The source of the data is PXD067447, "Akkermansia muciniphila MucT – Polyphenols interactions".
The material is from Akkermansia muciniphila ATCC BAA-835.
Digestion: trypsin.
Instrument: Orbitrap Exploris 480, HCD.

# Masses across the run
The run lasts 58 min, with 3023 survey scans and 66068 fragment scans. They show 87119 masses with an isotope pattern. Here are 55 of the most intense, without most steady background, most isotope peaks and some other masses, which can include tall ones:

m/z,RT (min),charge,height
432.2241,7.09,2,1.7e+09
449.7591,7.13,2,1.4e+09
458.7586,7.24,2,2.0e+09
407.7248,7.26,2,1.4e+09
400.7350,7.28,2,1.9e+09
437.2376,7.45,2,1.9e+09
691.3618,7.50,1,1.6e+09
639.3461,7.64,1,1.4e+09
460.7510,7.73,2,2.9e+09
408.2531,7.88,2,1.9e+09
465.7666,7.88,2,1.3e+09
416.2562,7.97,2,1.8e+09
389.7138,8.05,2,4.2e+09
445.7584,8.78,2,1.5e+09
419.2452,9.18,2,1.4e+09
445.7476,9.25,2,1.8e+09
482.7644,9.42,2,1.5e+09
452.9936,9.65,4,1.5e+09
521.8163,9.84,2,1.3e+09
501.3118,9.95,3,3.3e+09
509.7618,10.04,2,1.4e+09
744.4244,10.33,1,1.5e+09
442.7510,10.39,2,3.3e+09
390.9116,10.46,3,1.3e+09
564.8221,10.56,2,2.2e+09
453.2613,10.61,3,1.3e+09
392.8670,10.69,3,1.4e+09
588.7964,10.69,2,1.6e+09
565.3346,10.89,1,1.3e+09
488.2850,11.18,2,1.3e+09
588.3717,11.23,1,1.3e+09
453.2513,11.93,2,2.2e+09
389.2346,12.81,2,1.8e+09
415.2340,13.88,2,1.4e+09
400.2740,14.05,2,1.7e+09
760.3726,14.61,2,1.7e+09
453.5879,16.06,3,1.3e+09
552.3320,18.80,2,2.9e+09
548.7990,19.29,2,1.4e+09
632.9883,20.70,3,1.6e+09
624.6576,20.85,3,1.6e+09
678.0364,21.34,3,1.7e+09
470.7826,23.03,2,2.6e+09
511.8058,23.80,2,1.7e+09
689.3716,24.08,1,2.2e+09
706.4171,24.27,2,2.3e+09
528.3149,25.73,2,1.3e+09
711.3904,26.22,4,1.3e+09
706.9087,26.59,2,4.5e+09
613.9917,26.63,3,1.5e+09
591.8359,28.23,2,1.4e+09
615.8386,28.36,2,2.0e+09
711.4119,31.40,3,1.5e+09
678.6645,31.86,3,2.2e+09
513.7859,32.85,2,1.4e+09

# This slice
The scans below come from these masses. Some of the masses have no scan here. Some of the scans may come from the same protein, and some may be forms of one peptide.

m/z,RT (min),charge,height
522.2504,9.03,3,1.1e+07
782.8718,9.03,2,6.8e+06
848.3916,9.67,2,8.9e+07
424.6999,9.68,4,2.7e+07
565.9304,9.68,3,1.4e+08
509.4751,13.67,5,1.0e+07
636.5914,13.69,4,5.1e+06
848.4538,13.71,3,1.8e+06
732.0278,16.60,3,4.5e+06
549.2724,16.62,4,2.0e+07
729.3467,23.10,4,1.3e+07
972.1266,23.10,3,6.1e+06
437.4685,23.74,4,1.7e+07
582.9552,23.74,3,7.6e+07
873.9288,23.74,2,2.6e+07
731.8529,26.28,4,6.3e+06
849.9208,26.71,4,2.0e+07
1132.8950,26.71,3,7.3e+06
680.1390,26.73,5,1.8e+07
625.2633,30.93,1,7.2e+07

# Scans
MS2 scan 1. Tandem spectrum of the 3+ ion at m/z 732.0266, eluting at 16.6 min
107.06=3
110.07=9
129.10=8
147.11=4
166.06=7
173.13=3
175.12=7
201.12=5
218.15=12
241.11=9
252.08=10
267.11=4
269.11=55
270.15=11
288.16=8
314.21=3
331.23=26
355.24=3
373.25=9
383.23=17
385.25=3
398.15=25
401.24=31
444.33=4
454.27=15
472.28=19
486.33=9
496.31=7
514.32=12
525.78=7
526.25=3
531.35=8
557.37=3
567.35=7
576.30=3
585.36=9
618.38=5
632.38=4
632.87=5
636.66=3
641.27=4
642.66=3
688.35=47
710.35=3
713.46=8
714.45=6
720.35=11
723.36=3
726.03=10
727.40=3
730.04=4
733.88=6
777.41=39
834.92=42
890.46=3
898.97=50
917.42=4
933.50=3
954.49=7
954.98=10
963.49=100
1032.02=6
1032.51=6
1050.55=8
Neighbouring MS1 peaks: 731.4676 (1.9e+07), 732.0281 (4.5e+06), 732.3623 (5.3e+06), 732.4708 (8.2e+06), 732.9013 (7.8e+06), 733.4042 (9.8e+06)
Assigned peaks:
175.12: y1+
733.88: y13++
777.41: y14++
834.92: y15++
898.97: y16++
963.49: y17++
642.66: y17+++
1032.02: y18++
688.35: y18+++
269.11: b2+
398.15: b3+
526.25: b4+
641.27: b5+
890.46: y16-NH3++
954.49: y17-H2O++
954.98: y17-NH3++
241.11: a2+
726.03: precursor-H2O+++
267.11: internal HE
110.07: imm. H
Match: MHEKDSGSSSYQIARLTQR
Confidence in the match: 90%
From: Small ribosomal subunit protein uS15 (rpsO, B2UNB0)

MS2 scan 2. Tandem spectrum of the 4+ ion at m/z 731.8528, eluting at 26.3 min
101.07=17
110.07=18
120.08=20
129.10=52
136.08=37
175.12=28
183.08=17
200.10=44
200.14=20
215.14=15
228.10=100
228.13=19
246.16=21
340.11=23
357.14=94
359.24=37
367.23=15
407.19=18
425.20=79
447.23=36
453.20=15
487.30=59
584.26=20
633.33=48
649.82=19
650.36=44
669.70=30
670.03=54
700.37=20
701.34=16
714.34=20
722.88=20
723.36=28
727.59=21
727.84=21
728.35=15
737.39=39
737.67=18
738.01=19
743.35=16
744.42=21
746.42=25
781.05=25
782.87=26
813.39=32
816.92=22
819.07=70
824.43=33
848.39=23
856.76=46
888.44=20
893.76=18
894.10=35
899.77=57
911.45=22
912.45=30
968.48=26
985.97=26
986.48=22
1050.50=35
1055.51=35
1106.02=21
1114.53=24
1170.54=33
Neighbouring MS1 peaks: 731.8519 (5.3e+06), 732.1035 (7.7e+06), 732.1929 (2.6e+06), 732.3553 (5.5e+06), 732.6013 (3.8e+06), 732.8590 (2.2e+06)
Assigned peaks:
175.12: y1+
246.16: y2+
359.24: y3+
487.30: y4+
650.36: y5+
737.39: y6+
824.43: y7+
911.45: y8+
968.48: y9+
1055.51: y10+
1170.54: y11+
649.82: y12++
714.34: y13++
782.87: y14++
848.39: y15++
912.45: y16++
985.97: y17++
1050.50: y18++
1114.53: y19++
743.35: y19+++
781.05: y20+++
819.07: y21+++
856.76: y22+++
899.77: y23+++
228.10: b2+
357.14: b3+
584.26: b5+
893.76: b23+++
633.33: y5-NH3+
447.23: y8-H2O++
1106.02: y19-NH3++
340.11: b3-NH3+
453.20: b4-NH3+
200.10: a2+
727.59: precursor-NH3++++
200.14: internal IN-CO
228.13: internal IN
101.07: imm. Q
110.07: imm. H
120.08: imm. F
136.08: imm. Y
727.84: precursor-NH3++++ isotope
894.10: b23+++ isotope
Match: (+26)-SNEINLQEFKMHEKDSGSSSYQIAR
Confidence in the match: 80%
Runners-up: none of these, probability 20%
From: Small ribosomal subunit protein uS15 (rpsO, B2UNB0), if the peptide is right

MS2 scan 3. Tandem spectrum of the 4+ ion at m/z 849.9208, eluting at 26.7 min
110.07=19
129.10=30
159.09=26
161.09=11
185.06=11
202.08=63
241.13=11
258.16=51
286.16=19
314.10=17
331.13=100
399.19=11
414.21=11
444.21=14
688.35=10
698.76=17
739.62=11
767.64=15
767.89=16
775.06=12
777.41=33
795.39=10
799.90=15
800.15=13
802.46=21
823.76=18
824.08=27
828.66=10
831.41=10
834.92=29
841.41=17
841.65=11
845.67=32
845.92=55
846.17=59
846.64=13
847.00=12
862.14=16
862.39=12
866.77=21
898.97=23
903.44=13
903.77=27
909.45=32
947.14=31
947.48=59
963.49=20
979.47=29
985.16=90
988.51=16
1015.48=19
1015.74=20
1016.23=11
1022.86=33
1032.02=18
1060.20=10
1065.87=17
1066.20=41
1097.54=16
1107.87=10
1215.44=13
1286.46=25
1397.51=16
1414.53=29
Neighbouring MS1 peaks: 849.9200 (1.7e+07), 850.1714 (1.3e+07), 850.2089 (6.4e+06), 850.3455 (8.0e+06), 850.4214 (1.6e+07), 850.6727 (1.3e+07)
Against scan 1, the neutral mass is about 1202.60 Da heavier. The peaks in common include that scan's y14++, y15++, y16++, y17++, y18++ and y18+++.
Assigned peaks:
777.41: y14++
834.92: y15++
898.97: y16++
963.49: y17++
1032.02: y18++
688.35: y18+++
1097.54: y19++
823.76: y21+++
866.77: y22+++
909.45: y23+++
947.14: y24+++
985.16: y25+++
1022.86: y26+++
1065.87: y27+++
202.08: b2+
331.13: b3+
444.21: b4+
286.16: y2-NH3+
185.06: b2-NH3+
314.10: b3-NH3+
845.67: precursor-NH3++++
110.07: imm. H
845.92: precursor-NH3++++ isotope
846.17: precursor-NH3++++ 2nd isotope
947.48: y24+++ isotope
1066.20: y27+++ isotope
Match: SNEINLQEFKMHEKDSGSSSYQIARLTQR
Confidence in the match: 90%
From: Small ribosomal subunit protein uS15 (rpsO, B2UNB0)

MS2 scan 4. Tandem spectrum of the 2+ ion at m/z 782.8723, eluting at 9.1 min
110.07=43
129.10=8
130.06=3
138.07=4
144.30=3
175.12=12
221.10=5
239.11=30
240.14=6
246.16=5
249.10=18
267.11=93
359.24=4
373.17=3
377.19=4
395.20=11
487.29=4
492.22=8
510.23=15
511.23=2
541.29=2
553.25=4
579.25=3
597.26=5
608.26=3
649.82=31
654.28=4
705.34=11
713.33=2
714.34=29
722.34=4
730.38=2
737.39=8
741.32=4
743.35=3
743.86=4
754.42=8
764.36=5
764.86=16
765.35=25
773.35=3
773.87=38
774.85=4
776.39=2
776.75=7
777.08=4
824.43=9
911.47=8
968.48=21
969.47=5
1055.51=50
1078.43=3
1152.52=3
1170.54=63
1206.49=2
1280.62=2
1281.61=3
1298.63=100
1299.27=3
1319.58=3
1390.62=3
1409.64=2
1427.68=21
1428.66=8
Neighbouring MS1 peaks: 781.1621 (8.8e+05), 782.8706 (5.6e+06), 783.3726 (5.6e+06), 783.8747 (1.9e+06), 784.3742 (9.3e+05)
Assigned peaks:
175.12: y1+
246.16: y2+
359.24: y3+
487.29: y4+
737.39: y6+
824.43: y7+
911.47: y8+
968.48: y9+
1055.51: y10+
1170.54: y11+
1298.63: y12+
649.82: y12++
1427.68: y13+
714.34: y13++
267.11: b2+
395.20: b3+
510.23: b4+
597.26: b5+
654.28: b6+
741.32: b7+
1078.43: b10+
1206.49: b11+
1319.58: b12+
1390.62: b13+
1152.52: y11-H2O+
1280.62: y12-H2O+
1281.61: y12-NH3+
705.34: y13-H2O++
249.10: b2-H2O+
377.19: b3-H2O+
492.22: b4-H2O+
579.25: b5-H2O+
239.11: a2+
773.87: precursor-H2O++
373.17: internal EKD
110.07: imm. H
Match: HEKDSGSSSYQIAR
Confidence in the match: 99%
From: Small ribosomal subunit protein uS15 (rpsO, B2UNB0)

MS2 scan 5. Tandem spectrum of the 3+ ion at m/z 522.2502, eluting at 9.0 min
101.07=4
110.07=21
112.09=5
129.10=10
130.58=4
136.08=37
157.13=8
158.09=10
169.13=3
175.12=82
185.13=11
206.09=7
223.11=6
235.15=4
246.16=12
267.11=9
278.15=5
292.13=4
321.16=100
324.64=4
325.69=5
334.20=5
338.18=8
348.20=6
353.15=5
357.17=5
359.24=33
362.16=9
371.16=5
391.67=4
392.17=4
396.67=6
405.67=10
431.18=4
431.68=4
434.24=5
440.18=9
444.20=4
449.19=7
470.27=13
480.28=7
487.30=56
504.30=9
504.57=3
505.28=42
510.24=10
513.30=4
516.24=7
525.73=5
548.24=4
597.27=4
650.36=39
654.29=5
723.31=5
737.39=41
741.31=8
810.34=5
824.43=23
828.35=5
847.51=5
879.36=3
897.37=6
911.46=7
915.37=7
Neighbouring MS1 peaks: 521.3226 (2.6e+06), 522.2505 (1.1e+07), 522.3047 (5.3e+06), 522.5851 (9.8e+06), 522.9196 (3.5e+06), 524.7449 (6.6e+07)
Same neutral mass as scan 4, at another charge and at about the same time. The peaks in common include that scan's b7+, y1+, y2+, y3+, y4+, y6+, y7+ and y8+.
Assigned peaks:
175.12: y1+
246.16: y2+
359.24: y3+
487.30: y4+
650.36: y5+
325.69: y5++
737.39: y6+
824.43: y7+
911.46: y8+
267.11: b2+
510.24: b4+
597.27: b5+
654.29: b6+
741.31: b7+
371.16: b7++
828.35: b8+
915.37: b9+
158.09: y1-NH3+
470.27: y4-NH3+
723.31: b7-H2O+
362.16: b7-H2O++
810.34: b8-H2O+
405.67: b8-H2O++
897.37: b9-H2O+
449.19: b9-H2O++
516.24: precursor-H2O+++
157.13: internal IA-CO
185.13: internal IA
292.13: internal YQ
101.07: imm. Q
110.07: imm. H
112.09: imm. R-NH3
136.08: imm. Y
Match: HEKDSGSSSYQIAR
Confidence in the match: 99%
From: Small ribosomal subunit protein uS15 (rpsO, B2UNB0)

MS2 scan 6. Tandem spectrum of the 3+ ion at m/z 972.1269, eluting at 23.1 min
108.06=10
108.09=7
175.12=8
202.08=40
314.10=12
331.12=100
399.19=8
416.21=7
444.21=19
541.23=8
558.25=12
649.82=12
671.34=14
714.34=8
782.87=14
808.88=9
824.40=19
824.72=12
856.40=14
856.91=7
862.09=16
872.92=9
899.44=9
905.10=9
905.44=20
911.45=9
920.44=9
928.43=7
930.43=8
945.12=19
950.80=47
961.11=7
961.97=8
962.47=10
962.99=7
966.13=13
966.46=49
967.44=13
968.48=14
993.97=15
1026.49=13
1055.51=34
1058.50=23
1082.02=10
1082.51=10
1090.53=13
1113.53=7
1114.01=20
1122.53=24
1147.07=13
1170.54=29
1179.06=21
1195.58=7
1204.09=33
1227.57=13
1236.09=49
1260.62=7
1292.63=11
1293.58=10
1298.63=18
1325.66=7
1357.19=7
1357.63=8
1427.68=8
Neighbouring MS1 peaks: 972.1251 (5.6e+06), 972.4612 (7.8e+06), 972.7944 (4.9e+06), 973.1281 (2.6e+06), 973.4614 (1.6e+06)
Relative to scan 3, the neutral mass is about 482.30 Da lighter. Shared peaks include that scan's b2+, b3+ and b4+. Shifted by that mass, divided by the ion's charge: that scan's y19++ to 856.40 (y15++ here), y27+++ to 905.10 (y23+++ here).
Assigned peaks:
175.12: y1+
911.45: y8+
968.48: y9+
1055.51: y10+
1170.54: y11+
1298.63: y12+
649.82: y12++
1427.68: y13+
714.34: y13++
782.87: y14++
856.40: y15++
920.44: y16++
993.97: y17++
1058.50: y18++
1122.53: y19++
1179.06: y20++
1236.09: y21++
1292.63: y22++
905.10: y23+++
202.08: b2+
331.12: b3+
444.21: b4+
558.25: b5+
671.34: b6+
928.43: b8+
808.88: b13++
872.92: b14++
930.43: b15++
961.97: y17-CH4SO++
1026.49: y18-CH4SO++
1090.53: y19-CH4SO++
1113.53: y19-H2O++
1114.01: y19-NH3++
1147.07: y20-CH4SO++
1204.09: y21-CH4SO++
1227.57: y21-NH3++
1260.62: y22-CH4SO++
314.10: b3-NH3+
541.23: b5-NH3+
416.21: a4+
950.80: precursor-CH4SO+++
966.13: precursor-H2O+++
966.46: precursor-NH3+++
905.44: y23+++ isotope
962.47: y17-CH4SO++ isotope
Match: SNEINLQEFKM(ox)HEKDSGSSSYQIAR
Confidence in the match: 99%
From: Small ribosomal subunit protein uS15 (rpsO, B2UNB0)

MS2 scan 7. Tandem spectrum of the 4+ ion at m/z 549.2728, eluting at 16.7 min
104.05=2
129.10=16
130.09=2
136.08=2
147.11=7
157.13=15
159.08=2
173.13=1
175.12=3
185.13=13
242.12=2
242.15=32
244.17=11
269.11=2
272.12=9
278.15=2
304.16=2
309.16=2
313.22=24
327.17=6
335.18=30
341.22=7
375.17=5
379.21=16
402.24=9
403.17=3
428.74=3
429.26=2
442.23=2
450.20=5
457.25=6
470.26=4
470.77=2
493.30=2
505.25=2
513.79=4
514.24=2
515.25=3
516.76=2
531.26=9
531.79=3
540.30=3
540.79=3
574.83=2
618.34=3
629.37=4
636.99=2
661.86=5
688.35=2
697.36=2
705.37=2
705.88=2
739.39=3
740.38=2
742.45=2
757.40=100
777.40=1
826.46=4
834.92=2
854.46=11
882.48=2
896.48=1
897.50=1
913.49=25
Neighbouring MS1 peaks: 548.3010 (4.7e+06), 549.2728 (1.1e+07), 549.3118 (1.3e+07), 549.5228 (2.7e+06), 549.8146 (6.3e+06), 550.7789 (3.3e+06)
Same neutral mass as scan 1, in a different charge state and at about the same time. Shared peaks include that scan's b2+, y1+, y14++, y15++ and y18+++.
Assigned peaks:
175.12: y1+
429.26: y7++
493.30: y8++
574.83: y9++
618.34: y10++
661.86: y11++
705.37: y12++
777.40: y14++
834.92: y15++
688.35: y18+++
269.11: b2+
104.05: imm. M
136.08: imm. Y
705.88: y12++ isotope
Match: MHEKDSGSSSYQIARLTQR
Confidence in the match: 90%
From: Small ribosomal subunit protein uS15 (rpsO, B2UNB0)
Further peaks fit a co-eluting peptide: ALGVPMREPK (2+, m/z 549.31): y1+ 147.11, b2+ 185.13, b3+ 242.15, y2+ 244.17, b4+ 341.22, y6+ 757.40, b8+ 854.46, y8+ 913.49

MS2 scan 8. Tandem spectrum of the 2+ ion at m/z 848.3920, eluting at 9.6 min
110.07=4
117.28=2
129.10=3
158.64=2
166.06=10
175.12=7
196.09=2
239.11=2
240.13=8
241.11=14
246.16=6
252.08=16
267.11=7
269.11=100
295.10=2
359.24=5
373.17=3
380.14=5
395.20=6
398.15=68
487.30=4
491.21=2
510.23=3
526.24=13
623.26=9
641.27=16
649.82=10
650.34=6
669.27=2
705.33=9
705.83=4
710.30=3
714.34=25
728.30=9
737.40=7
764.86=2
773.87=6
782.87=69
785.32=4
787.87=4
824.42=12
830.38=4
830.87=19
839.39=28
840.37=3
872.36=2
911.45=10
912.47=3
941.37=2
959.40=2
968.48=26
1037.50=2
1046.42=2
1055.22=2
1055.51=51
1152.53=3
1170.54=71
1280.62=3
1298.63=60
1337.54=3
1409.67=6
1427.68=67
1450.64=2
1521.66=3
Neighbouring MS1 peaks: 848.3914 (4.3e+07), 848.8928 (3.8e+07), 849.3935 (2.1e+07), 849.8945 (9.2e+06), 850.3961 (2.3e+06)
Relative to scan 4, this peptide measures about 131.04 Da heavier. Recurring here: scan 4's y8+, y9+, y10+, y11+, y12+, y12++, y13+ and y13++. Shifted by that mass: scan 4's b2+ to 398.15 (b3+ here), b3+ to 526.24 (b4+ here), b4+ to 641.27 (b5+ here), b5+ to 728.30 (b6+ here), b6+ to 785.32 (b7+ here).
Assigned peaks:
175.12: y1+
246.16: y2+
359.24: y3+
487.30: y4+
737.40: y6+
824.42: y7+
911.45: y8+
968.48: y9+
1055.51: y10+
1170.54: y11+
1298.63: y12+
649.82: y12++
1427.68: y13+
714.34: y13++
782.87: y14++
269.11: b2+
398.15: b3+
526.24: b4+
641.27: b5+
728.30: b6+
785.32: b7+
1046.42: b10+
1337.54: b12+
669.27: b12++
1450.64: b13+
1521.66: b14+
1037.50: y10-H2O+
1152.53: y11-H2O+
1280.62: y12-H2O+
1409.67: y13-H2O+
705.33: y13-H2O++
705.83: y13-NH3++
773.87: y14-H2O++
380.14: b3-H2O+
623.26: b5-H2O+
710.30: b6-H2O+
941.37: b9-H2O+
241.11: a2+
839.39: precursor-H2O++
239.11: internal HE-CO
267.11: internal HE
373.17: internal EKD
395.20: internal HEK
510.23: internal HEKD
110.07: imm. H
Match: MHEKDSGSSSYQIAR
Confidence in the match: 99%
From: Small ribosomal subunit protein uS15 (rpsO, B2UNB0)

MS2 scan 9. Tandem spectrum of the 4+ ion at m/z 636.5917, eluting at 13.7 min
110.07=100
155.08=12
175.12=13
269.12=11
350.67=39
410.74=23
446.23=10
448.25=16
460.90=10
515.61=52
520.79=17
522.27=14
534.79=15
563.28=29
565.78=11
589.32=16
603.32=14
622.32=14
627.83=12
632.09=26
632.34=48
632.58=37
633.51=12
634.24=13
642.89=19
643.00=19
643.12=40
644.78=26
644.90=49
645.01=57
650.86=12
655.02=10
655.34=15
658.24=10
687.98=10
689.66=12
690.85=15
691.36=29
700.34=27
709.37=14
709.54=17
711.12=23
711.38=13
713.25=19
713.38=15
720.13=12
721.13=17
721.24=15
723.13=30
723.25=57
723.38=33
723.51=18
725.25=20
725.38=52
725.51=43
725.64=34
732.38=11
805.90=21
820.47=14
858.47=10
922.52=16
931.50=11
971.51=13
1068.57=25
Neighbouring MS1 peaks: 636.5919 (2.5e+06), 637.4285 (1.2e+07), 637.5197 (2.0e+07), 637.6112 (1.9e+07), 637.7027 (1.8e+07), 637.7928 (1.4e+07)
Assigned peaks:
175.12: y1+
448.25: y4+
563.28: y5+
700.34: y6+
350.67: y6++
522.27: y9++
565.78: y10++
622.32: y11++
690.85: y12++
460.90: y12+++
805.90: y14++
820.47: b7+
410.74: b7++
650.86: b11++
858.47: b15++
922.52: b16++
732.38: b19+++
632.09: precursor-H2O++++
632.34: precursor-NH3++++
110.07: imm. H
632.58: precursor-NH3++++ isotope
Match: LTQRIAHLTEHLSTNKHDVSSR
Confidence in the match: 99%
From: Small ribosomal subunit protein uS15 (rpsO, B2UNB0)

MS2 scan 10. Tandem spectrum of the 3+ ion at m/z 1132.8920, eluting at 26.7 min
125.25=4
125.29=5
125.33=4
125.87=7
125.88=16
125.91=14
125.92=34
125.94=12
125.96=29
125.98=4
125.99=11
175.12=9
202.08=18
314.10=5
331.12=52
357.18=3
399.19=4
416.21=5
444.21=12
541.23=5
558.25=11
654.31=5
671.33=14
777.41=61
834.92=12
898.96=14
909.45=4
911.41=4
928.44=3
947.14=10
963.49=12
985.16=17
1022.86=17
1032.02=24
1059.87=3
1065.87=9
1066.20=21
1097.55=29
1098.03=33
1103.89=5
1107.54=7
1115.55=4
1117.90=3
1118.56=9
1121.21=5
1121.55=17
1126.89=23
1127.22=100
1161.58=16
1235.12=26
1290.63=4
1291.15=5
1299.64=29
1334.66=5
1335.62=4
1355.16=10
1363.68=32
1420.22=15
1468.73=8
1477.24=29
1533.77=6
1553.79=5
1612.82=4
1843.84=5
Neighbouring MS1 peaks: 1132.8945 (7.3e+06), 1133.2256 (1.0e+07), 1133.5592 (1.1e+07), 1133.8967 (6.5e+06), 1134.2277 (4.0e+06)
Same neutral mass as scan 3, at another charge and at about the same time. The peaks in common include scan 3's y14++, y15++, y16++, y17++, y18++, y19++, y26+++ and y27+++.
Assigned peaks:
175.12: y1+
1553.79: y14+
777.41: y14++
834.92: y15++
898.96: y16++
963.49: y17++
1032.02: y18++
1097.55: y19++
1161.58: y20++
1235.12: y21++
1299.64: y22++
1363.68: y23++
1420.22: y24++
1477.24: y25++
1533.77: y26++
1022.86: y26+++
1065.87: y27+++
1103.89: y28+++
202.08: b2+
331.12: b3+
444.21: b4+
558.25: b5+
671.33: b6+
928.44: b8+
1334.66: b11+
1843.84: b15+
1290.63: y22-H2O++
1291.15: y22-NH3++
1355.16: y23-NH3++
1468.73: y25-NH3++
314.10: b3-NH3+
541.23: b5-NH3+
654.31: b6-NH3+
911.41: b8-NH3+
416.21: a4+
1126.89: precursor-H2O+++
1127.22: precursor-NH3+++
357.18: internal NEI
1066.20: y27+++ isotope
Match: SNEINLQEFKMHEKDSGSSSYQIARLTQR
Confidence in the match: 99%
From: Small ribosomal subunit protein uS15 (rpsO, B2UNB0)

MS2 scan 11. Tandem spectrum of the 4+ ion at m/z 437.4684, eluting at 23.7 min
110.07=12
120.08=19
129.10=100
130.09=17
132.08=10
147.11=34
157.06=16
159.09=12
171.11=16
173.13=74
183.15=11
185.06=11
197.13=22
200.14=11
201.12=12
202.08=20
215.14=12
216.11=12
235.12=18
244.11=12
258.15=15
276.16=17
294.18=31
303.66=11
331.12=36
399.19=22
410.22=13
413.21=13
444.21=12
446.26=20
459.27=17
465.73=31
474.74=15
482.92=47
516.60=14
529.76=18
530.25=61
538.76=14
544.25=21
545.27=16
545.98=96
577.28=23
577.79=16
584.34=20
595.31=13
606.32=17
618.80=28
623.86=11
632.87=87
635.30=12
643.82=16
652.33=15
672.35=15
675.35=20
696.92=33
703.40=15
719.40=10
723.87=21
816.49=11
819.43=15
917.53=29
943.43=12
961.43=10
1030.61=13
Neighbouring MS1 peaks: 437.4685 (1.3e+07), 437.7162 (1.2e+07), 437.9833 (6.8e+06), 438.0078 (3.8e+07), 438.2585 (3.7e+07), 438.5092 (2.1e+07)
Compared with scan 3, the neutral mass is about 1649.81 Da lighter. The peaks in common include that scan's b2+, b3+ and b4+.
Assigned peaks:
147.11: y1+
276.16: y2+
413.21: y3+
544.25: y4+
672.35: y5+
819.43: y6+
410.22: y6++
474.74: y7++
538.76: y8++
595.31: y9++
652.33: y10++
202.08: b2+
331.12: b3+
444.21: b4+
129.10: y1-H2O+
130.09: y1-NH3+
258.15: y2-H2O+
465.73: y7-H2O++
529.76: y8-H2O++
530.25: y8-NH3++
643.82: y10-NH3++
185.06: b2-NH3+
110.07: imm. H
120.08: imm. F
Match: SNEINLQEFKMHEK
Confidence in the match: 99%
From: Small ribosomal subunit protein uS15 (rpsO, B2UNB0)
Further peaks fit a co-eluting peptide: LGWKPHITLEKGLEK (4+, m/z 438.01): b2+ 171.11, y4+ 446.26, y6+ 703.40, b6+ 719.40, y7+ 816.49, y8+ 917.53

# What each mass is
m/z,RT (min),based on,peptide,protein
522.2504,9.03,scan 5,HEKDSGSSSYQIAR,rpsO
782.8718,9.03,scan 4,HEKDSGSSSYQIAR,rpsO
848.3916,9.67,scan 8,MHEKDSGSSSYQIAR,rpsO
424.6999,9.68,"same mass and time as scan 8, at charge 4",MHEKDSGSSSYQIAR,rpsO
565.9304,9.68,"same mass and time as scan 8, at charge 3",MHEKDSGSSSYQIAR,rpsO
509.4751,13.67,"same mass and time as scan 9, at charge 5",LTQRIAHLTEHLSTNKHDVSSR,rpsO
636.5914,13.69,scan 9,LTQRIAHLTEHLSTNKHDVSSR,rpsO
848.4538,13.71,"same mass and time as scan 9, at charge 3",LTQRIAHLTEHLSTNKHDVSSR,rpsO
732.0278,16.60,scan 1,MHEKDSGSSSYQIARLTQR,rpsO
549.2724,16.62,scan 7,MHEKDSGSSSYQIARLTQR,rpsO
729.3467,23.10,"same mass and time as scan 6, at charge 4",SNEINLQEFKM(ox)HEKDSGSSSYQIAR,rpsO
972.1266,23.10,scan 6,SNEINLQEFKM(ox)HEKDSGSSSYQIAR,rpsO
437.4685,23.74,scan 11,SNEINLQEFKMHEK,rpsO
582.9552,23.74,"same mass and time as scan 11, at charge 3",SNEINLQEFKMHEK,rpsO
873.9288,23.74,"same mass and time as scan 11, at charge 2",SNEINLQEFKMHEK,rpsO
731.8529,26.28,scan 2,(+26)-SNEINLQEFKMHEKDSGSSSYQIAR (uncertain),"rpsO, if the peptide is right"
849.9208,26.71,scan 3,SNEINLQEFKMHEKDSGSSSYQIARLTQR,rpsO
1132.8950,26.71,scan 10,SNEINLQEFKMHEKDSGSSSYQIARLTQR,rpsO
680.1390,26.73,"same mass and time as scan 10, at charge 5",SNEINLQEFKMHEKDSGSSSYQIARLTQR,rpsO
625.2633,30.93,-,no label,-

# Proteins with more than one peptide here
- Scans 1, 3, 4, 5, 6, 7, 8, 9, 10 and 11: 7 peptides of Small ribosomal subunit protein uS15 (rpsO, B2UNB0). These scans cover residues 2-48 of its 84 residues. Scan 2 may belong here too.